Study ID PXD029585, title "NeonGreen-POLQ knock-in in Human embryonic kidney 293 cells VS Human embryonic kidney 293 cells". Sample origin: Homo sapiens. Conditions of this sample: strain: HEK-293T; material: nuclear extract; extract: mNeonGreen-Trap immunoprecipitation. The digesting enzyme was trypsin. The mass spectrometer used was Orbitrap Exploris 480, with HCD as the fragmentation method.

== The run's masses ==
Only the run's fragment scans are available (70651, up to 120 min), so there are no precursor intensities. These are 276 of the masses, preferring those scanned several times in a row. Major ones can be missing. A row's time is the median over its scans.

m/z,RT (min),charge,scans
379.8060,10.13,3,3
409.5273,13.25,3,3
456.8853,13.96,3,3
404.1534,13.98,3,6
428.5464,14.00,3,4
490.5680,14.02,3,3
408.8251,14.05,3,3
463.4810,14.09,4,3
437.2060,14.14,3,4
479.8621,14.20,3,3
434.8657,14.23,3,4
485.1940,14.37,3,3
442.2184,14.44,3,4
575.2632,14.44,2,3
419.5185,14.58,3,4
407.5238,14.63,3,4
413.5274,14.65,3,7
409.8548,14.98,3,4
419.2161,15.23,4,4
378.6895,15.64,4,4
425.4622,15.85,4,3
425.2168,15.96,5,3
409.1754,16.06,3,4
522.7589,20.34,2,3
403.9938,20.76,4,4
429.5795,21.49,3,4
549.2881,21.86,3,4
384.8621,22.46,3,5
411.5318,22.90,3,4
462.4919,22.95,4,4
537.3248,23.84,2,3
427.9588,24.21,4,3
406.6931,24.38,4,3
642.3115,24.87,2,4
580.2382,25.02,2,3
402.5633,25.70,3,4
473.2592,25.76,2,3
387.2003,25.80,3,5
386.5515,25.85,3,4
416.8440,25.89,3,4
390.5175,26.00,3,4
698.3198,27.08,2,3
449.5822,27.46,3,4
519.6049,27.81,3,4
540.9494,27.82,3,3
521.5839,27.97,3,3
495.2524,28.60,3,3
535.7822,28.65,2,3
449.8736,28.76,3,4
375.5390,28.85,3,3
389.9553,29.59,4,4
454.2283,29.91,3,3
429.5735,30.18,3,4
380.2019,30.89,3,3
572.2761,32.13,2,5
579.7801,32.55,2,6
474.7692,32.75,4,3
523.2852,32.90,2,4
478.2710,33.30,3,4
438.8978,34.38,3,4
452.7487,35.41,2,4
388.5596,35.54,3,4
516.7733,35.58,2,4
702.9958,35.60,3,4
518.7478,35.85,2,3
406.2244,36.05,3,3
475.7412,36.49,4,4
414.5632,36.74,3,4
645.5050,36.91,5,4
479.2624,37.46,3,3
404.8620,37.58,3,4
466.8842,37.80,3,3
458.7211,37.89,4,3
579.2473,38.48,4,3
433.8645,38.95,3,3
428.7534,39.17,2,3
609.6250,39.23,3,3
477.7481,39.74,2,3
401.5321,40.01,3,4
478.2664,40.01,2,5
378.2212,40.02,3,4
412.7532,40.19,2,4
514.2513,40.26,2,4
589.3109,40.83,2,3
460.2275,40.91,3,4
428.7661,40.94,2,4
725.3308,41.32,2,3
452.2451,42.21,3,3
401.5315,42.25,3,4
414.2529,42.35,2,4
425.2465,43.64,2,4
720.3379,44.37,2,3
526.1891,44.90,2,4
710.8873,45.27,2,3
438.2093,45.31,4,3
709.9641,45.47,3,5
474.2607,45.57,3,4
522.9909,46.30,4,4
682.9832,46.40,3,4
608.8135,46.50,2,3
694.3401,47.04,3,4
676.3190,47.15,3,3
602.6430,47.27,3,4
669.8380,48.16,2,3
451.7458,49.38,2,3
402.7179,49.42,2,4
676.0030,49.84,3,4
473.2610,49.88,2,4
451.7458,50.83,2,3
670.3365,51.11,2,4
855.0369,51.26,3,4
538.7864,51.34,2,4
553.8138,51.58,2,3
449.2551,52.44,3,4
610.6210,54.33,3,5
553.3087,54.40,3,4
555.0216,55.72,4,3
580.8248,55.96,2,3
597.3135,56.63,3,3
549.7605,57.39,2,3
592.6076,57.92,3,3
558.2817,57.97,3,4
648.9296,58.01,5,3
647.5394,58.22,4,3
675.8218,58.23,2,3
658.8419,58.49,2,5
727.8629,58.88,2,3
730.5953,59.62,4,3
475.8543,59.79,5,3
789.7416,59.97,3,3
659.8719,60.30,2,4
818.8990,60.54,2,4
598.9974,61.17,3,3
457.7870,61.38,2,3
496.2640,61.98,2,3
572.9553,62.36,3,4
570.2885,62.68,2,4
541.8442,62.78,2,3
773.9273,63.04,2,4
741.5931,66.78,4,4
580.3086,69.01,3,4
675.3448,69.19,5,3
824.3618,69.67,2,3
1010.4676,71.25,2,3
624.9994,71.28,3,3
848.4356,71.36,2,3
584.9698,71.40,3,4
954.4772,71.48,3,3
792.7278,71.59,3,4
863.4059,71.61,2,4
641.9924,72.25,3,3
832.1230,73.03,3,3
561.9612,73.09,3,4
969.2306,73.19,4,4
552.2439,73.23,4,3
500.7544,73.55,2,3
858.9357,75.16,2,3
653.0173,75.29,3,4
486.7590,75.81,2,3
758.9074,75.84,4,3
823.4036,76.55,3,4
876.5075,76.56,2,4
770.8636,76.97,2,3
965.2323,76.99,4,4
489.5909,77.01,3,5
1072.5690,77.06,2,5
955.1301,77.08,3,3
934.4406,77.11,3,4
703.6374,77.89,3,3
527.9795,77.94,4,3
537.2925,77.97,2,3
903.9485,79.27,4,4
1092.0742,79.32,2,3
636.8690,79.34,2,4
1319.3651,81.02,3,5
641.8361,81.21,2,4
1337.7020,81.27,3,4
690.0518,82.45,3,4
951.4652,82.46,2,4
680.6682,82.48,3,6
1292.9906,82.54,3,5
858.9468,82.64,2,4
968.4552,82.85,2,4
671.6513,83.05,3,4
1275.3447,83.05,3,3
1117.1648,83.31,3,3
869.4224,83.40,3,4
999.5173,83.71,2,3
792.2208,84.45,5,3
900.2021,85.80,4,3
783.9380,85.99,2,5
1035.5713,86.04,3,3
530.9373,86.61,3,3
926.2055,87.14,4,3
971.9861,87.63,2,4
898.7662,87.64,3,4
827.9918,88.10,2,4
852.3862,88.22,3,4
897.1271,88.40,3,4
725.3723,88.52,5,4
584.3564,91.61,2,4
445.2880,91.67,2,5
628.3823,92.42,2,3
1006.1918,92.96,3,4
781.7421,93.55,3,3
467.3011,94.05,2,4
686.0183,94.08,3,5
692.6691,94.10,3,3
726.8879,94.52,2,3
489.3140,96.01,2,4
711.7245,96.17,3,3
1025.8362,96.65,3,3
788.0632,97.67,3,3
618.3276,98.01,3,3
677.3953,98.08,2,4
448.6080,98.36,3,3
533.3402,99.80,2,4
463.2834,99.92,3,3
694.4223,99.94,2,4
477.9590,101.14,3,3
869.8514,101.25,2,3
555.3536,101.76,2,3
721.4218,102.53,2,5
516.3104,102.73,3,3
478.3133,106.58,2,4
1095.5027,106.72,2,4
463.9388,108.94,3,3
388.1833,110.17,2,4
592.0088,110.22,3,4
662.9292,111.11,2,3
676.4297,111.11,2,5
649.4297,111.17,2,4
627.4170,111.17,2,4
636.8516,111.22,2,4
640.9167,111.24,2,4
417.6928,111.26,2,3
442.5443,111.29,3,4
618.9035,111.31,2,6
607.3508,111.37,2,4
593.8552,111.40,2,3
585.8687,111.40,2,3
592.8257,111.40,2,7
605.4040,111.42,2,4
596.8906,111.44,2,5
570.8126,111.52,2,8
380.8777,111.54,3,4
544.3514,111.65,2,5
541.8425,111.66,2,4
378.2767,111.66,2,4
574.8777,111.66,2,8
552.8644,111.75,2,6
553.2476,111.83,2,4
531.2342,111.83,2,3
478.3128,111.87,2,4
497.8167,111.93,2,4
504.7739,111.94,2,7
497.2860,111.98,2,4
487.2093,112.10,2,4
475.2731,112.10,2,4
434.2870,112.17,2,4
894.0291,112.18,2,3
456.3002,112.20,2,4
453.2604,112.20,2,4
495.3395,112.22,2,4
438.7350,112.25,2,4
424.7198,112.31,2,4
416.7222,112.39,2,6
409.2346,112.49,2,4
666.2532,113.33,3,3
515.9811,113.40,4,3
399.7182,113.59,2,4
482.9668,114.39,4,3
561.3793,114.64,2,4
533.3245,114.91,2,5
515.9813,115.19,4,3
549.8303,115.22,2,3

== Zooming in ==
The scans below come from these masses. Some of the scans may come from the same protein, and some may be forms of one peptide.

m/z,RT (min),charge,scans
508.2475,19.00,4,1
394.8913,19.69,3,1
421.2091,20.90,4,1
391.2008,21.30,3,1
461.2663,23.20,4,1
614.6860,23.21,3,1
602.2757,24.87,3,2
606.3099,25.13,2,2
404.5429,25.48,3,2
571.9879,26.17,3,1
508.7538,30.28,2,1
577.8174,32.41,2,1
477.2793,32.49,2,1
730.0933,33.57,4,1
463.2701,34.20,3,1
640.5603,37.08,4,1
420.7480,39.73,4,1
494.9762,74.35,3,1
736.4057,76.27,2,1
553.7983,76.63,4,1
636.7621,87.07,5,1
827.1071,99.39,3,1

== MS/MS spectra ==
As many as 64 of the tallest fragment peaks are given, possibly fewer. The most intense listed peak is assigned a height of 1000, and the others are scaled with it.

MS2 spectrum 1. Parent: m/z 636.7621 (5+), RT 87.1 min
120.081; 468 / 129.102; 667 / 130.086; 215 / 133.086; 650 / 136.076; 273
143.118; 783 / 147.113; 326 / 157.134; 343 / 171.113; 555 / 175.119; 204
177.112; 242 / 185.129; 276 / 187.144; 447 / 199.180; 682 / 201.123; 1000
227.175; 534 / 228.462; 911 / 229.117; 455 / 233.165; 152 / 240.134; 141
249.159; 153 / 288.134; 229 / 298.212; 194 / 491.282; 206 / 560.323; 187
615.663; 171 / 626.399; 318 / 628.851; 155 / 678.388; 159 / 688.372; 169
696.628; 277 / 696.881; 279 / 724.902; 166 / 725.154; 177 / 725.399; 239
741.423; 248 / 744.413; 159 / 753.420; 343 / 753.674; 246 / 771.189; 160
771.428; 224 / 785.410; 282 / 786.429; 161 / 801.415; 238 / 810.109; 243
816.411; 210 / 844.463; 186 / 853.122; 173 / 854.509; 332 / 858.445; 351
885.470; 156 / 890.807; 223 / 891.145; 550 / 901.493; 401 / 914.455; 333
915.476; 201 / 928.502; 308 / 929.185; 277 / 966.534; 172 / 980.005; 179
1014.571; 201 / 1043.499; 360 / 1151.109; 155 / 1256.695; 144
Peak labels: y1 (147.113), y7 (844.463), y8 (901.493), y9 (1014.571), y11 (1256.695), y11++ (628.851), y12++ (678.388), y14++ (801.415), y15++ (858.445), y17++ (980.005), y21+++ (810.109), y22+++ (853.122), y23+++ (890.807), y24+++ (928.502), b2 (171.113), y1-H2O (129.102), y1-NH3 (130.086), a2 (143.118), internal-ALL (298.212), immonium F (120.081), y23+++ isotope (891.145)
Peptide candidates:
- VALLLLEKEVLDKNDMVELLGPRPFAEK | firm

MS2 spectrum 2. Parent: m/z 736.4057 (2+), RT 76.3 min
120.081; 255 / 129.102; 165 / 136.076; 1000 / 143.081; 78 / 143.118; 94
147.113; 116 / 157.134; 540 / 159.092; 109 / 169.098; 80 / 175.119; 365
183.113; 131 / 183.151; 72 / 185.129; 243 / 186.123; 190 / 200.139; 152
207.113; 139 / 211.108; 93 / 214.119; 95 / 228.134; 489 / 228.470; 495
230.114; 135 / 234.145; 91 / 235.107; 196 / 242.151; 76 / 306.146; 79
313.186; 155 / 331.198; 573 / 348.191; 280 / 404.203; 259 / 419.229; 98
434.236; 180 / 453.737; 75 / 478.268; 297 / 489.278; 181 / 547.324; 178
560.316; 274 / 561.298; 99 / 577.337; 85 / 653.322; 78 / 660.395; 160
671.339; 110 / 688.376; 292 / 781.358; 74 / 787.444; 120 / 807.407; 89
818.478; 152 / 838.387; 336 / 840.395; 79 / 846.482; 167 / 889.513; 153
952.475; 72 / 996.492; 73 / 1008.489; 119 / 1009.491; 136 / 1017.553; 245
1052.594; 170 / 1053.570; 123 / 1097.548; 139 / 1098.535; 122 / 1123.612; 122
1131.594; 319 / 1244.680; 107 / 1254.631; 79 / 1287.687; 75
Peak labels: y1 (175.119), y4 (434.236), y5 (547.324), y6 (660.395), y7 (846.482), y9 (1017.553), y10 (1131.594), y11 (1244.680), b2 (228.134), b2-NH3 (211.108), a2 (200.139), immonium W (159.092)
Peptide candidates:
- LNLNGNWLLTASR | firm
Likely also present: AIYAYALQVFPSK [z=2] - y1 (147.113), b2 (185.129), y2 (234.145), y3 (331.198), b3 (348.191), b4 (419.229), y4 (478.268), y5 (577.337), y7 (818.478), y8 (889.513), y10 (1123.612)

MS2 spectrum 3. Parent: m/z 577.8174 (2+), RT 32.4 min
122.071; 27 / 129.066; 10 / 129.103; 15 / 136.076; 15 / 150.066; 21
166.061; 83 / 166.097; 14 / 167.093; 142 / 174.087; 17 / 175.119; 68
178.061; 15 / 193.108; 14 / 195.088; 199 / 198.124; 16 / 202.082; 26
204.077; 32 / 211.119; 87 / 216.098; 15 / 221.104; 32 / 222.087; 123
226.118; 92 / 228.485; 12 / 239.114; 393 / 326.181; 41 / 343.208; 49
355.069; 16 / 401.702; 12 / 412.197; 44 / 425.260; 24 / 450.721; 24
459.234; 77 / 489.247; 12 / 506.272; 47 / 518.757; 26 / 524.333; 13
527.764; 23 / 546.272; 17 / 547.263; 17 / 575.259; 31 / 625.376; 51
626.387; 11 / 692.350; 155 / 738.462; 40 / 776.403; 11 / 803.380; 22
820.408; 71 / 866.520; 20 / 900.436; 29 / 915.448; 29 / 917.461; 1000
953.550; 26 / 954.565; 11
Peak labels: y1 (175.119), y3 (425.260), y4 (524.333), y5 (625.376), y6 (738.462), y7 (866.520), y8 (953.550), b2 (202.082), a2 (174.087)
Peptide candidates:
- NSSQLTVHLR | good
Likely also present: THPQWYPAR [z=2] - b2 (239.114), y3 (343.208), y4 (506.272), y5 (692.350), y6 (820.408), y7 (917.461)

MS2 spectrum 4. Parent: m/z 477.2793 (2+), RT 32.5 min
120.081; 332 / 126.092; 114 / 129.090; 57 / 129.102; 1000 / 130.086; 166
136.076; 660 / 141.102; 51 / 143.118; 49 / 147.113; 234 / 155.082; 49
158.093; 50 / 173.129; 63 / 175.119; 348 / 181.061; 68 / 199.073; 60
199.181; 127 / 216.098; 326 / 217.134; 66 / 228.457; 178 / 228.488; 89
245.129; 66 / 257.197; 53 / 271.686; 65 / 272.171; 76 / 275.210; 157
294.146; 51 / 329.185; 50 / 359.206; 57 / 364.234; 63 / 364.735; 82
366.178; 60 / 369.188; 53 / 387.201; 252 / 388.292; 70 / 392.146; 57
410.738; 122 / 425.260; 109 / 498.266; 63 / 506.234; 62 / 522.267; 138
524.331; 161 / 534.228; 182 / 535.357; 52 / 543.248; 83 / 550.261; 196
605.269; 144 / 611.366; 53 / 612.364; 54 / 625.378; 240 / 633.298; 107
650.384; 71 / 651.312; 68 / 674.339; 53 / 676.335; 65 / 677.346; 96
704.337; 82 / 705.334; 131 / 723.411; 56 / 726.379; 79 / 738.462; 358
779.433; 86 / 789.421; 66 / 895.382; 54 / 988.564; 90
Against scan 3, this peptide measures about 201.08 Da lighter. The peaks in common include scan 3's y1, y3, y4, y5 and y6.
Peak labels: y1 (175.119), y3 (425.260), y4 (524.331), y5 (625.378), y6 (738.462), b2 (216.098), b3 (329.185), y1-NH3 (158.093), b2-NH3 (199.073)
Peptide candidates:
- SQLTVHLR | firm

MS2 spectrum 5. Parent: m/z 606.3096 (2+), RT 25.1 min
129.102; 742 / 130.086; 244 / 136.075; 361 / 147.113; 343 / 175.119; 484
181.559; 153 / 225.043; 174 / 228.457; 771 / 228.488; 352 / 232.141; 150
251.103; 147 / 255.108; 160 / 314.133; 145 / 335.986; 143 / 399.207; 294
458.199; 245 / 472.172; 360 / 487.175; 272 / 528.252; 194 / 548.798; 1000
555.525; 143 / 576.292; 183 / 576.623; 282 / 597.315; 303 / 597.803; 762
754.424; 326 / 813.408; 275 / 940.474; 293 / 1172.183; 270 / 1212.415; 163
Peak labels: y1 (175.119), y3 (399.207), y4 (528.252), y6 (754.424), y8 (940.474), y9++ (548.798), b4 (458.199), b7 (813.408), b2-NH3 (255.108), precursor-NH3++ (597.803)
Peptide candidates:
- DRADLLEHSR | firm

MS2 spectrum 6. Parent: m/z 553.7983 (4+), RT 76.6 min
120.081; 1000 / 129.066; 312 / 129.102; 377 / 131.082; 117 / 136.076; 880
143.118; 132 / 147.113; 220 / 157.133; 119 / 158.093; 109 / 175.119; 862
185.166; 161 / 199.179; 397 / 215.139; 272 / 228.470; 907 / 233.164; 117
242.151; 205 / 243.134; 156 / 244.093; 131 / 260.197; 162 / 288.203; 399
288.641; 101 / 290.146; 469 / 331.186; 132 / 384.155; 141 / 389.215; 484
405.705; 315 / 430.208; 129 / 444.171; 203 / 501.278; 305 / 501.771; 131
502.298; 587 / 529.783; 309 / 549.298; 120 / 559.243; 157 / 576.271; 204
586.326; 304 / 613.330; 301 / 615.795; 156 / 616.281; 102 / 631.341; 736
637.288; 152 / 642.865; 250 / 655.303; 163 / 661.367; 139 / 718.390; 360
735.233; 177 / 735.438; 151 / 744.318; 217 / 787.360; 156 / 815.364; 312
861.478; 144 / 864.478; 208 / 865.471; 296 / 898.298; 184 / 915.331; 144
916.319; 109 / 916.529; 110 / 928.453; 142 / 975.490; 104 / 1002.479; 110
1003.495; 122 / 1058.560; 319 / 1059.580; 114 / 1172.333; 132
Peak labels: y1 (147.113), y2 (260.197), y6 (735.438), y7 (864.478), y8++ (501.278), y9 (1058.560), y9++ (529.783), y10++ (586.326), y11++ (642.865), b3++ (158.093), b4 (430.208), b5 (559.243), b7 (744.318), b8 (815.364), b9 (928.453), y1-H2O (129.102), a2 (131.082), precursor-H2O++++ (549.298), internal-GAL (242.151), immonium F (120.081)
Peptide candidates:
- SARDEQGALLLGHELQSFLK | firm

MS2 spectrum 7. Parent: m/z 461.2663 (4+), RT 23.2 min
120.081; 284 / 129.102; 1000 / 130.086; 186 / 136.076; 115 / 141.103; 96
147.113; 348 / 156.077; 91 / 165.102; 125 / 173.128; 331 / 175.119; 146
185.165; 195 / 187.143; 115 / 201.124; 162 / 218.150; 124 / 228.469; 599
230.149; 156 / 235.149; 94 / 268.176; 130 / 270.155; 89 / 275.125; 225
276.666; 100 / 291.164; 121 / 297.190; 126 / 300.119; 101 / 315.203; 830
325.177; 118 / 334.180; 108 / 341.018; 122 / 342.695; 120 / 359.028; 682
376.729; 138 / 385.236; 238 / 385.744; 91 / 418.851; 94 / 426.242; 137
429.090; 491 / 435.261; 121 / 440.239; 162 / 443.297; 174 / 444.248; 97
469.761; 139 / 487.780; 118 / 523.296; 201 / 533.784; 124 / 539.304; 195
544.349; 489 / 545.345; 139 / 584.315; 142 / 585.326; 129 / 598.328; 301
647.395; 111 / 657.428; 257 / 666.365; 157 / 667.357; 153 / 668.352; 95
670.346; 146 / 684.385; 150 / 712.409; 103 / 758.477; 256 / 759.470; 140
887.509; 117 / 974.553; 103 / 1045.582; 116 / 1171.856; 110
Peak labels: y1 (147.113), y2 (218.150), y3 (315.203), y4 (443.297), y5 (544.349), y6 (657.428), y7 (758.477), y8 (887.509), y9 (974.553), y9++ (487.780), y10 (1045.582), y10++ (523.296), b4++ (235.149), b6 (684.385), b6++ (342.695), y1-H2O (129.102), y1-NH3 (130.086), y2-NH3 (201.124), y3-H2O (297.190), y8-H2O++ (435.261), b2-NH3 (268.176), b6-H2O (666.365), b6-NH3 (667.357), b6-NH3++ (334.180), b8-NH3++ (426.242), b9-NH3++ (469.761), b10-H2O++ (533.784), b11-H2O++ (584.315)
Peptide candidates:
- KRPSQSIASETLTKPAK | firm

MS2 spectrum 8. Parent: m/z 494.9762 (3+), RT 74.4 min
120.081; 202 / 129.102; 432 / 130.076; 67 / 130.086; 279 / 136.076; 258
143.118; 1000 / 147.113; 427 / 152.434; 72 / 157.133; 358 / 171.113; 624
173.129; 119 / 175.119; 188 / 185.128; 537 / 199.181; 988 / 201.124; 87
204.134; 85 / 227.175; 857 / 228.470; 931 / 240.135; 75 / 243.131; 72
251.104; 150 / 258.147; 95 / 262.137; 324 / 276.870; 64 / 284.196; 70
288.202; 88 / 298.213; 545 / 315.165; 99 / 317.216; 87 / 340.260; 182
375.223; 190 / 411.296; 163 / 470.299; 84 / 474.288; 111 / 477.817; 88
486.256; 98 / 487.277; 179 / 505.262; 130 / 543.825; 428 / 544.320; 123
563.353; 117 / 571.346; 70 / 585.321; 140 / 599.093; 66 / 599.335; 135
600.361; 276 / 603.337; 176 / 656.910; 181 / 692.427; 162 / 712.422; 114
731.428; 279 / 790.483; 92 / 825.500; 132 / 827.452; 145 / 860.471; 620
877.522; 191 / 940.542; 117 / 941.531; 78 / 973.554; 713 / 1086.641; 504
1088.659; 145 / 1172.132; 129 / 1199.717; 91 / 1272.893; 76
Peak labels: y1 (147.113), y2 (262.137), y3 (375.223), y4 (474.288), y5 (603.337), y6 (731.428), y7 (860.471), y8 (973.554), y8++ (487.277), y9 (1086.641), y9++ (543.825), y10 (1199.717), y10++ (600.361), y11++ (656.910), y12++ (692.427), b2 (171.113), b3 (284.196), y1-H2O (129.102), y1-NH3 (130.086), y5-H2O (585.321), a2 (143.118), internal-AL-CO (157.133), internal-AL (185.128), internal-LL-CO (199.181), internal-LL (227.175), internal-EK-H2O (240.135), internal-EK (258.147), internal-ALL (298.213), internal-LLL (340.260), internal-ALLL (411.296), internal-KEVL (470.299), internal-EKEV (486.256)
Peptide candidates:
- VALLLLEKEVLDK | firm

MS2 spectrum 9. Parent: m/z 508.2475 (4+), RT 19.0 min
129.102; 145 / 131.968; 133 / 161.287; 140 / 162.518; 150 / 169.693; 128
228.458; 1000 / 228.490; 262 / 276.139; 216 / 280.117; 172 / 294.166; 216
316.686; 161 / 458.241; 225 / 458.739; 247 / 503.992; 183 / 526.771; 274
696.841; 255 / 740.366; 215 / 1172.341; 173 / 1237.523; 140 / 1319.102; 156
Peak labels: y5++ (316.686), y8++ (458.241), y9++ (526.771), y13++ (696.841), y14++ (740.366), b2 (294.166), b4++ (276.139), precursor-NH3++++ (503.992), y8++ isotope (458.739)
Peptide candidates:
- RHEQSGGPEHGPERGPFR | good

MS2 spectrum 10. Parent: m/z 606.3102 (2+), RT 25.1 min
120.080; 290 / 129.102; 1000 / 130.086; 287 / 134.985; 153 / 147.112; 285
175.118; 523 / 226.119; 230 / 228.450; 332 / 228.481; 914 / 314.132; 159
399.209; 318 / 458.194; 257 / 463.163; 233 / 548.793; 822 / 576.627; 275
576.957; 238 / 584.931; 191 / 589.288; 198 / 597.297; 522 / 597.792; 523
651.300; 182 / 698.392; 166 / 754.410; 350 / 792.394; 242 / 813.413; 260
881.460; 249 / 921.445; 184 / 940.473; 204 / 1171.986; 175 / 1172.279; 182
Same precursor as scan 5 and at about the same time. Recurring here: scan 5's b4, b7, y1, y3, y6, y8 and y9++.
Peak labels: y1 (175.118), y3 (399.209), y6 (754.410), y8 (940.473), y9++ (548.793), b4 (458.194), b7 (813.413), precursor-H2O++ (597.297), precursor-NH3++ (597.792)
Peptide candidates:
- DRADLLEHSR | firm

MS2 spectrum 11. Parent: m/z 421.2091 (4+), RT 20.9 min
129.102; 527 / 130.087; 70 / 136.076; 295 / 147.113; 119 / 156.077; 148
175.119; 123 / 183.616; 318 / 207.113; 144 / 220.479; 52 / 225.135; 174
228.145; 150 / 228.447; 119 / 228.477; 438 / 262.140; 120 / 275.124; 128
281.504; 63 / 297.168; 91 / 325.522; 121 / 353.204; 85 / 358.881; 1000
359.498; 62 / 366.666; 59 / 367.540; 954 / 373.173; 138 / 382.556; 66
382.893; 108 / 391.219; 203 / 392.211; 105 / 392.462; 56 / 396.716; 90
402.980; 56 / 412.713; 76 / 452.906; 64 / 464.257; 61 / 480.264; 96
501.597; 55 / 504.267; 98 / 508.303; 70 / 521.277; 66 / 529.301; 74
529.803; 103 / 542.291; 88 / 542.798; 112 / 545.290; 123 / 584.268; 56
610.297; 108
Peak labels: none
Peptide candidates: unassigned

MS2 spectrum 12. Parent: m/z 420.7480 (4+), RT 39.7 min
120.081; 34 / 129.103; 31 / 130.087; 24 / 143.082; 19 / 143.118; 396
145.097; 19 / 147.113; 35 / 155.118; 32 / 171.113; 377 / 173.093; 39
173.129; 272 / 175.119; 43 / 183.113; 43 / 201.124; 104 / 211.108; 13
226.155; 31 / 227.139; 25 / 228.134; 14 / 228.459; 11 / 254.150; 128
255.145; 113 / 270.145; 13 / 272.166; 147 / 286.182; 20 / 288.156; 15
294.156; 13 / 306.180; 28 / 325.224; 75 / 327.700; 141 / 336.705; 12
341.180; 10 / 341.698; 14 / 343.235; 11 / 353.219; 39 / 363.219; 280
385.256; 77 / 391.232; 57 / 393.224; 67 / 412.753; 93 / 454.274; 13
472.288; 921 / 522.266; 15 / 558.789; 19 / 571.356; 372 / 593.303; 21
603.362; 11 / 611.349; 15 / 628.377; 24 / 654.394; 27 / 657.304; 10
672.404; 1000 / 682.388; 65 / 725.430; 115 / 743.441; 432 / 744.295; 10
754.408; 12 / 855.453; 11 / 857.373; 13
Peak labels: y1 (175.119), y3 (385.256), y4 (472.288), y5 (571.356), y5++ (286.182), b2 (201.124), y2-NH3 (255.145), y4-H2O (454.274), y4-NH3++ (228.134), b2-H2O (183.113), a2 (173.129), internal-PVG (254.150), internal-VPVG (353.219)
Peptide candidates:
- SLEIVPVGTVNVSLPR | good
Likely also present: HGVVPLATYM(+15.99)R [z=3] - b3 (294.156), b4 (393.224), b6 (603.362), y5 (657.304)

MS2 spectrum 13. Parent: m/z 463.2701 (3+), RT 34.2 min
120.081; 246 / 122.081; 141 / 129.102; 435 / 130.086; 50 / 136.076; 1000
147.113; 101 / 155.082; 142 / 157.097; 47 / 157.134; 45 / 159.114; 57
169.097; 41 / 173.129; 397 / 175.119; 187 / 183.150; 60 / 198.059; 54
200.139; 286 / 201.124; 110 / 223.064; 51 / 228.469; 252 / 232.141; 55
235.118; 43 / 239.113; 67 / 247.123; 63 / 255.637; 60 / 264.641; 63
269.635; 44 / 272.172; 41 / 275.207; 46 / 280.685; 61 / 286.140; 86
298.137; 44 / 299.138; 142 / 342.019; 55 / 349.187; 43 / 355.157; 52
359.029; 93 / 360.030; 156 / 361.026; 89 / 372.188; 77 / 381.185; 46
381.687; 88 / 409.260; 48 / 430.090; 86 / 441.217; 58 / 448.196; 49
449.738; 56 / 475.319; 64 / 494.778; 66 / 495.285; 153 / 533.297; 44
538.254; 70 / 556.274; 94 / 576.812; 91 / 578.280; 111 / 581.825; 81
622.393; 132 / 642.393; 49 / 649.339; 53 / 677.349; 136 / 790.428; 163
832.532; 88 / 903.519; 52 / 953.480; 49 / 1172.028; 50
Peak labels: y1 (147.113), y2 (275.207), y4 (475.319), y5 (622.393), y7 (832.532), b3 (372.188), b5 (556.274), y1-H2O (129.102), y1-NH3 (130.086), b3-NH3 (355.157), b5-H2O (538.254), b5-H2O++ (269.635), immonium F (120.081)
Peptide candidates:
- KENPSPLFSIKK | firm
Likely also present: TVEGVLIVHEHR [z=3] - y1 (175.119), b2 (201.124), y4 (578.280), y5 (677.349), y6 (790.428), y7 (903.519)

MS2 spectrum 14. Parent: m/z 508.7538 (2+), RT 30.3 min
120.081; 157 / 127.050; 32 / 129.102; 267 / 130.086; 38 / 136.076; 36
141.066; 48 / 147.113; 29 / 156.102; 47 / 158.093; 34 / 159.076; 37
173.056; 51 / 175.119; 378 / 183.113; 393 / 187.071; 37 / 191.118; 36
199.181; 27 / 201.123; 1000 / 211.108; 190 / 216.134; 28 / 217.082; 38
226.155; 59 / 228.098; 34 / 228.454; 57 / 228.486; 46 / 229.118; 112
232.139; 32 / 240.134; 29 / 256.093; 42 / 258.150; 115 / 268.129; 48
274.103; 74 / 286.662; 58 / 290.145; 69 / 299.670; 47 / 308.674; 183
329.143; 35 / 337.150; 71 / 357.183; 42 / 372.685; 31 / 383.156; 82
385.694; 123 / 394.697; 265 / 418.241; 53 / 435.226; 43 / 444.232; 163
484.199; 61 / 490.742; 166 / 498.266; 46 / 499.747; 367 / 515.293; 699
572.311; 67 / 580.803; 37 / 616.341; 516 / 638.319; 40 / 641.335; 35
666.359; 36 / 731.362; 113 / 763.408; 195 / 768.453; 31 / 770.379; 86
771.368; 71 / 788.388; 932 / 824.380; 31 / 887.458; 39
Peak labels: y1 (175.119), y2 (290.145), y3 (418.241), y4 (515.293), y4++ (258.150), y5 (616.341), y5++ (308.674), y6 (731.362), y7 (788.388), y7++ (394.697), y8 (887.458), y8++ (444.232), b2 (229.118), y1-NH3 (158.093), y4-NH3 (498.266), y5-H2O++ (299.670), y6-H2O++ (357.183), y7-H2O (770.379), y7-NH3 (771.368), y7-H2O++ (385.694), y8-H2O++ (435.226), b2-H2O (211.108), b3-H2O (268.129), b4-H2O (383.156), b5-H2O (484.199), b8-H2O (824.380), a2 (201.123), precursor-H2O++ (499.747), internal-GD (173.056), internal-DT (217.082), internal-PK (226.155), internal-GDT-H2O (256.093), internal-GDT (274.103)
Peptide candidates:
- EVGDTPKDR | firm

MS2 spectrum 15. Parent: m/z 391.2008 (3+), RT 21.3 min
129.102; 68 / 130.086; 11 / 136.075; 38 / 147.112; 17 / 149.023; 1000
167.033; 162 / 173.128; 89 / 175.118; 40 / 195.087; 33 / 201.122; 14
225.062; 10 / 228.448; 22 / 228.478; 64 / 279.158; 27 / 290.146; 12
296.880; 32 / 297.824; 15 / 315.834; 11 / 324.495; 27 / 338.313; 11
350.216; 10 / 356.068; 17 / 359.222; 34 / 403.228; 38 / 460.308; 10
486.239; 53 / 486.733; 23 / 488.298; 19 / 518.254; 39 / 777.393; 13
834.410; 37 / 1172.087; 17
Peak labels: y1 (175.118), y2 (290.146), y3 (403.228), y4 (518.254), y6 (777.393), y7 (834.410), y8++ (486.239), y8+++ (324.495), b2 (201.122), a2 (173.128)
Peptide candidates:
- TVHGMKDLDR | firm

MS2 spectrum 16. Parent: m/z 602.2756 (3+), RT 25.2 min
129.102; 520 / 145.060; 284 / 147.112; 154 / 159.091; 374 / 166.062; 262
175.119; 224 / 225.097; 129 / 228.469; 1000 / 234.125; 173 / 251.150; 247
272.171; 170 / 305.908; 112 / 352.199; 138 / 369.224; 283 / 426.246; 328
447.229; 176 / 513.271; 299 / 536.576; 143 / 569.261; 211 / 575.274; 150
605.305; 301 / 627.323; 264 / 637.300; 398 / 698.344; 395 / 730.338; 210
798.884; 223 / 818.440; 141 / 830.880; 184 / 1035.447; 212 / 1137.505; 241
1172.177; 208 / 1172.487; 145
Peak labels: y1 (175.119), y2 (272.171), y3 (369.224), y4 (426.246), y5 (513.271), y6 (627.323), y12++ (637.300), y13++ (730.338), y15++ (830.880), b2 (145.060), y3-NH3 (352.199), y12-CH4SO++ (605.305), y13-CH4SO++ (698.344), y15-CH4SO++ (798.884), immonium W (159.091)
Peptide candidates:
- SGSNWGR(+28.03)GSNM(+15.99)NSGPPR | fair

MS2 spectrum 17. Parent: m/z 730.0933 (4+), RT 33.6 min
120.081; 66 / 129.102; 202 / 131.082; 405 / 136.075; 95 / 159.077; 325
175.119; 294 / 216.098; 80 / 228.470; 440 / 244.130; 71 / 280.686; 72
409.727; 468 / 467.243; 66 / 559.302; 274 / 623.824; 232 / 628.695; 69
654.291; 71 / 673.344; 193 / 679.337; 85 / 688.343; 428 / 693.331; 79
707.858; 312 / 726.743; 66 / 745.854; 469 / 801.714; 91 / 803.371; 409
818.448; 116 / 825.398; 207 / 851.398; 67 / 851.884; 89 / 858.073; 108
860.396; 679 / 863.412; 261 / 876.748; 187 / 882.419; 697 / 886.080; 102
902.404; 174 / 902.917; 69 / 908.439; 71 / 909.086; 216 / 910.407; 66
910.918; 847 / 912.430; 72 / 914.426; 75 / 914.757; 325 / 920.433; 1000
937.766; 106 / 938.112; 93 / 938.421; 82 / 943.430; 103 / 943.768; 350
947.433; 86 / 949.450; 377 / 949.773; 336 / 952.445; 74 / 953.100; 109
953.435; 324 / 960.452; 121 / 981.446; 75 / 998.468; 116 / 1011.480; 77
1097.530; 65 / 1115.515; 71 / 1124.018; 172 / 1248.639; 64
Peak labels: y1 (175.119), y4++ (280.686), y6 (818.448), y6++ (409.727), y7++ (467.243), y9++ (559.302), y10++ (623.824), y11++ (688.343), y12++ (745.854), y13++ (803.371), y14++ (860.396), y15++ (910.918), y16++ (960.452), y19++ (1124.018), y20+++ (801.714), y21+++ (825.398), y22+++ (863.412), y23+++ (882.419), y24+++ (920.433), y25+++ (949.450), b2 (159.077), b10 (998.468), b11 (1097.530), y11-H2O++ (679.337), y14-H2O++ (851.398), y14-NH3++ (851.884), y15-NH3++ (902.404), y19-NH3++ (1115.515), b7-NH3 (654.291), b10-NH3 (981.446), a2 (131.082), internal-TN (216.098)
Peptide candidates:
- ASNGNARPETVTNDDEEALDEETKRR | firm

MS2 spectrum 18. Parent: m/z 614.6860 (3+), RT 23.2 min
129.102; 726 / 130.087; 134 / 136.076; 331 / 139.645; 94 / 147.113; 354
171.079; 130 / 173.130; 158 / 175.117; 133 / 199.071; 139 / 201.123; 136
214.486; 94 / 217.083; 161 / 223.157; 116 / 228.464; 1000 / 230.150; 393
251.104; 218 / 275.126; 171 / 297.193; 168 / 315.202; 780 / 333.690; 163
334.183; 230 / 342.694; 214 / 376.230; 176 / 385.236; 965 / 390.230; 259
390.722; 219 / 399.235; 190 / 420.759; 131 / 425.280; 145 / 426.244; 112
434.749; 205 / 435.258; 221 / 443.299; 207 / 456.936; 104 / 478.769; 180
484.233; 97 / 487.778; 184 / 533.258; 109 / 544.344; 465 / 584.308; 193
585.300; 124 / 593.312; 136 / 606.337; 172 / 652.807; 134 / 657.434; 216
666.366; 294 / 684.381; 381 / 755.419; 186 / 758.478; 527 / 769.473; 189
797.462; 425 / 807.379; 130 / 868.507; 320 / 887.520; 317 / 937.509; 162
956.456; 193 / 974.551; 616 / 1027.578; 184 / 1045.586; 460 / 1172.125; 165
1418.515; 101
The same neutral mass as scan 7, in a different charge state and at about the same time. Shared peaks include scan 7's y4, y5, y6, y7, y8, y9, y9++ and y10.
Peak labels: y1 (147.113), y3 (315.202), y4 (443.299), y5 (544.344), y6 (657.434), y7 (758.478), y8 (887.520), y9 (974.551), y9++ (487.778), y10 (1045.586), b6 (684.381), b6++ (342.694), b7 (797.462), b7++ (399.235), b8 (868.507), b8++ (434.749), b11++ (593.312), y1-H2O (129.102), y1-NH3 (130.087), y2-NH3 (201.123), y3-H2O (297.193), y8-H2O++ (435.258), y9-H2O++ (478.769), y10-H2O (1027.578), b6-H2O (666.366), b6-H2O++ (333.690), b6-NH3++ (334.183), b7-H2O++ (390.230), b7-NH3++ (390.722), b8-NH3++ (426.244), b9-H2O (937.509), b11-H2O++ (584.308), b14-H2O++ (755.419), a7 (769.473), internal-SE-H2O (199.071), internal-SE (217.083), internal-TK (230.150)
Peptide candidates:
- KRPSQSIASETLTKPAK | firm

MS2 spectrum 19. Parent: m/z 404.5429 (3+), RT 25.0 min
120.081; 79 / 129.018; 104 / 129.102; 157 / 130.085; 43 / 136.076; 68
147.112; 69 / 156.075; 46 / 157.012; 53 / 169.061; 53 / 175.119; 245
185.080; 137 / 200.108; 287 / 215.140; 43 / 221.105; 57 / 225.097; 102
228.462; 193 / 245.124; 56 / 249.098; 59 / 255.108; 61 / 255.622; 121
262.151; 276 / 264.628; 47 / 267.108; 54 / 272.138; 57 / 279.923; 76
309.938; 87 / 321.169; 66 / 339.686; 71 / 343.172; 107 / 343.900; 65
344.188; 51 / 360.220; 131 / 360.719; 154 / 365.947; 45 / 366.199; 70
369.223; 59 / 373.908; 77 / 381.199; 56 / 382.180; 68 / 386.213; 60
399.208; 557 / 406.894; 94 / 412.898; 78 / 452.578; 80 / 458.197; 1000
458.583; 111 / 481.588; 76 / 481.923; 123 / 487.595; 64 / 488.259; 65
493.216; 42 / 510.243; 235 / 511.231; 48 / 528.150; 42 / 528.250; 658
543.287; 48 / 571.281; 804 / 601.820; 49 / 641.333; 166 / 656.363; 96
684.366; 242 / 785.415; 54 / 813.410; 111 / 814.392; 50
Same neutral mass as scan 10, in a different charge state and at about the same time. Shared peaks include scan 10's b4, b7, y1 and y3.
Peak labels: y1 (175.119), y2 (262.151), y3 (399.208), y3++ (200.108), y4 (528.250), y4++ (264.628), y5 (641.333), y5++ (321.169), y9+++ (366.199), b2 (272.138), b3 (343.172), b4 (458.197), b5 (571.281), b6 (684.366), b7 (813.410), y2-NH3 (245.124), y3-H2O (381.199), y3-NH3 (382.180), y4-H2O (510.243), y4-NH3 (511.231), y4-H2O++ (255.622), b2-NH3 (255.108), a5 (543.287), a7 (785.415), internal-HS (225.097), internal-EH-H2O (249.098), internal-EH (267.108)
Peptide candidates:
- DRADLLEHSR | firm

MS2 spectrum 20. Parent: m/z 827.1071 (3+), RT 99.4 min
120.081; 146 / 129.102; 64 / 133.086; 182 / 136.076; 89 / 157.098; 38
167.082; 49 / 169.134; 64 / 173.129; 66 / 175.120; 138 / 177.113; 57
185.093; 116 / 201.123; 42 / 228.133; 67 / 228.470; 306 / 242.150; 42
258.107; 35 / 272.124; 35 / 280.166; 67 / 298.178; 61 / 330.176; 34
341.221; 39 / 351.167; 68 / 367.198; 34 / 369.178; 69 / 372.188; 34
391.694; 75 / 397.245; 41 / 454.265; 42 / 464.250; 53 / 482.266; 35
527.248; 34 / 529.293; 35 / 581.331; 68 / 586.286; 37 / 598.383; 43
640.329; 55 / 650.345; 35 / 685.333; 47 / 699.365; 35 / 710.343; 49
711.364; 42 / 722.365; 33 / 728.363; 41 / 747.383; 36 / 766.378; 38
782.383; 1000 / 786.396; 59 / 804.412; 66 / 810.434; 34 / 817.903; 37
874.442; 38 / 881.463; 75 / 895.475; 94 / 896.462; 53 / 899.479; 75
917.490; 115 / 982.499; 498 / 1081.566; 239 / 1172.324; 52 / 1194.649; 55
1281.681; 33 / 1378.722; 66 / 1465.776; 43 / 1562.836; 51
Peak labels: y1 (175.120), y5 (685.333), y6 (782.383), y6++ (391.694), y7 (895.475), y8 (982.499), y9 (1081.566), y10 (1194.649), y11 (1281.681), y12 (1378.722), y13 (1465.776), y14 (1562.836), b2 (201.123), b8 (747.383), b9 (804.412), b10 (917.490), b9-H2O (786.396), b10-H2O (899.479), a2 (173.129), internal-PS-CO (157.098), internal-PS-H2O (167.082), internal-PS (185.093), internal-LAG (242.150), internal-SPS (272.124), internal-IPS-H2O (280.166), internal-IPS (298.178), internal-PSPS (369.178), internal-PSLV (397.245), internal-PSPSLV (581.331), immonium F (120.081)
Peptide candidates:
- LSSTSSLAGIPSPSLVSLPSFFER | firm

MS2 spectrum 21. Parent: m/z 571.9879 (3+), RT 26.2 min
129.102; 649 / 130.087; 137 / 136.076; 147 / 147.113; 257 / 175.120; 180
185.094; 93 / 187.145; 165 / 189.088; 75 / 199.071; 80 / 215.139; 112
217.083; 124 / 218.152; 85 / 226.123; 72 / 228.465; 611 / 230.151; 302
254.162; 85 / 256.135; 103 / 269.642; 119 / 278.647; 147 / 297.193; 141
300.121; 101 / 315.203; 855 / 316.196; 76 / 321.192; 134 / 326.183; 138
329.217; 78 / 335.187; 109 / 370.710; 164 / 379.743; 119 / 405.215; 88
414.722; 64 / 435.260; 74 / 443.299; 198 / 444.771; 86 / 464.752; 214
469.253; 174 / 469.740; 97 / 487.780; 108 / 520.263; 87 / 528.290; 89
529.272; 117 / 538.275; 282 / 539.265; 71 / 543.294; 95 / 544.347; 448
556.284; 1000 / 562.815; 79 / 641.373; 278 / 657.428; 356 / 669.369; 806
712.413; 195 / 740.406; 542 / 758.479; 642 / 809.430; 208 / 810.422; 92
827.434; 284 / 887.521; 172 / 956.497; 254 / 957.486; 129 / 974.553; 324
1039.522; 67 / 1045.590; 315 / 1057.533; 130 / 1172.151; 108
Against scan 7, the neutral mass is about 128.09 Da lighter. Shared peaks include that scan's y4, y5, y6, y7, y8, y9, y9++ and y10. Shifted by that mass, divided by the ion's charge: scan 7's b6 to 556.284 (b5 here), b6++ to 278.647 (b5++ here).
Peak labels: y1 (147.113), y2 (218.152), y3 (315.203), y4 (443.299), y5 (544.347), y6 (657.428), y6++ (329.217), y7 (758.479), y7++ (379.743), y8 (887.521), y9 (974.553), y9++ (487.780), y10 (1045.590), b2 (254.162), b4 (469.253), b5 (556.284), b5++ (278.647), b6 (669.369), b6++ (335.187), b7 (740.406), b7++ (370.710), b8 (827.434), b10 (1057.533), b10++ (529.272), y1-H2O (129.102), y1-NH3 (130.087), y3-H2O (297.193), y8-H2O++ (435.260), b4-H2O++ (226.123), b5-H2O (538.275), b5-H2O++ (269.642), b6-H2O++ (326.183), b8-H2O (809.430), b8-H2O++ (405.215), b9-H2O++ (469.740), b10-H2O (1039.522), b10-H2O++ (520.263), a5 (528.290), a6 (641.373), a7 (712.413), internal-PS (185.094), internal-TL-CO (187.145), internal-SE-CO (189.088), internal-SE-H2O (199.071), internal-TL (215.139), internal-SE (217.083), internal-TK (230.151)
Peptide candidates:
- RPSQSIASETLTKPAK | firm

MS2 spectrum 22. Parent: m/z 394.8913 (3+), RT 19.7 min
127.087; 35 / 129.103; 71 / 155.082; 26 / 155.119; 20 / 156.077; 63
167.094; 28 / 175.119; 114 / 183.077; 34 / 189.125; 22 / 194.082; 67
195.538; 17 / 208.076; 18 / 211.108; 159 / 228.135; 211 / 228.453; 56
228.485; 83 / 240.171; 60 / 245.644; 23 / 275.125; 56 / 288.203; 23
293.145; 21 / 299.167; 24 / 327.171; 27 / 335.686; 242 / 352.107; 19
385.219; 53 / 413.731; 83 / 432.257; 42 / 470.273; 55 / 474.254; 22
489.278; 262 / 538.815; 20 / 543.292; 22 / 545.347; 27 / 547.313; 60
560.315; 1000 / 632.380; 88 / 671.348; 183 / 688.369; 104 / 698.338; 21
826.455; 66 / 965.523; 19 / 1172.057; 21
Peak labels: none
Peptide candidates: not identified

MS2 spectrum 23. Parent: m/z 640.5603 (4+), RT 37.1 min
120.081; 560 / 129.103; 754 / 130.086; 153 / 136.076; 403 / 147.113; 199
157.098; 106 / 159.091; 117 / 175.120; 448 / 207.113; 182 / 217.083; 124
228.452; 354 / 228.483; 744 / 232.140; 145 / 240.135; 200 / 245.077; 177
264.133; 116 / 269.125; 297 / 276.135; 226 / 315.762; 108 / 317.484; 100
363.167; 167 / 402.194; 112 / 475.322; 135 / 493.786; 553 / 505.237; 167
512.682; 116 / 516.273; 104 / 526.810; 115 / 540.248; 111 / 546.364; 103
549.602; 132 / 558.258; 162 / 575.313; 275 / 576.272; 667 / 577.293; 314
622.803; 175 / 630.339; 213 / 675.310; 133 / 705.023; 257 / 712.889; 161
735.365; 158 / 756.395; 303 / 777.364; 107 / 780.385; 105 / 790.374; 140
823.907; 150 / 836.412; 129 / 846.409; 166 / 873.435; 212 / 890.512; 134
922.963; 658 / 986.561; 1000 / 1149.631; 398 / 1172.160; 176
Peak labels: y1 (147.113), y4 (475.322), y5 (546.364), y9 (986.561), y9++ (493.786), y10 (1149.631), y10++ (575.313), y12++ (712.889), y13++ (756.395), b4 (402.194), b6 (576.272), y1-H2O (129.103), y1-NH3 (130.086), y11-H2O++ (630.339), b2-H2O (240.135), b6-H2O (558.258), internal-ES (217.083), internal-DE (245.077), internal-FQ (276.135), internal-SFQ (363.167), immonium F (120.081), immonium Y (136.076)
Peptide candidates:
- EKGSSSVDEESFQYPSQQATVKK | good

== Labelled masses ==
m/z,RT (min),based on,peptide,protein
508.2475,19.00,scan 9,RHEQSGGPEHGPERGPFR,WDR33
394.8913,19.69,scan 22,not assigned,-
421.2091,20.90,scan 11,not assigned,-
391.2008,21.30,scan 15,TVHGMKDLDR,ZFP64
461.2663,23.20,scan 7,KRPSQSIASETLTKPAK,LCOR
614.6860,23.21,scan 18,KRPSQSIASETLTKPAK,LCOR
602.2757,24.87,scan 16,SGSNWGR(+28.03)GSNM(+15.99)NSGPPR (uncertain),"WDR33, if the peptide is right"
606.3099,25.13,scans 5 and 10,DRADLLEHSR,ZFP64
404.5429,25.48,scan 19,DRADLLEHSR,ZFP64
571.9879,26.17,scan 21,RPSQSIASETLTKPAK,LCOR
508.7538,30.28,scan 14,EVGDTPKDR,SEC61A1 (or a close relative)
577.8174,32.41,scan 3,NSSQLTVHLR,ZFP64
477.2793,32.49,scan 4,SQLTVHLR,ZFP64
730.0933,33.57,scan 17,ASNGNARPETVTNDDEEALDEETKRR,RBM25
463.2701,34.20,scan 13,KENPSPLFSIKK,PHRF1
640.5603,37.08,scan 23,EKGSSSVDEESFQYPSQQATVKK,HMGXB4
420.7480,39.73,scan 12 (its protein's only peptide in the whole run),SLEIVPVGTVNVSLPR,OSBPL7 (rests on one peptide)
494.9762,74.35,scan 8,VALLLLEKEVLDK,AFG3L2
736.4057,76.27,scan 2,LNLNGNWLLTASR,WDR33
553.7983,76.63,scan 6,SARDEQGALLLGHELQSFLK,HMGXB4
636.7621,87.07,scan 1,VALLLLEKEVLDKNDMVELLGPRPFAEK,AFG3L2
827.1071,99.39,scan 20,LSSTSSLAGIPSPSLVSLPSFFER,ECT2

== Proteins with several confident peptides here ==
- Scans 1 and 8: 2 peptides of Mitochondrial inner membrane m-AAA protease component AFG3L2 (AFG3L2, Q9Y4W6). These scans cover residues 726-753 of its 797 residues.
- Scans 2 and 9: 2 peptides of pre-mRNA 3' end processing protein WDR33 (WDR33, Q9C0J8). These scans cover residues 296-308 and 974-991 of its 1336 residues. Scan 16 may belong here too.
- Scans 3, 4, 5, 10, 15 and 19: 4 peptides of Zinc finger protein 64 (ZFP64, Q9NTW7). These scans cover residues 242-251, 310-319 and 478-487 of its 645 residues.
- Scans 6 and 23: 2 peptides of HMG domain-containing protein 4 (HMGXB4, Q9UGU5). These scans cover residues 200-222 and 227-246 of its 601 residues.
- Scans 7, 18 and 21: 2 peptides of Isoform 3 of Ligand-dependent corepressor (LCOR, Q96JN0-3). These scans cover residues 1480-1496 of its 1557 residues.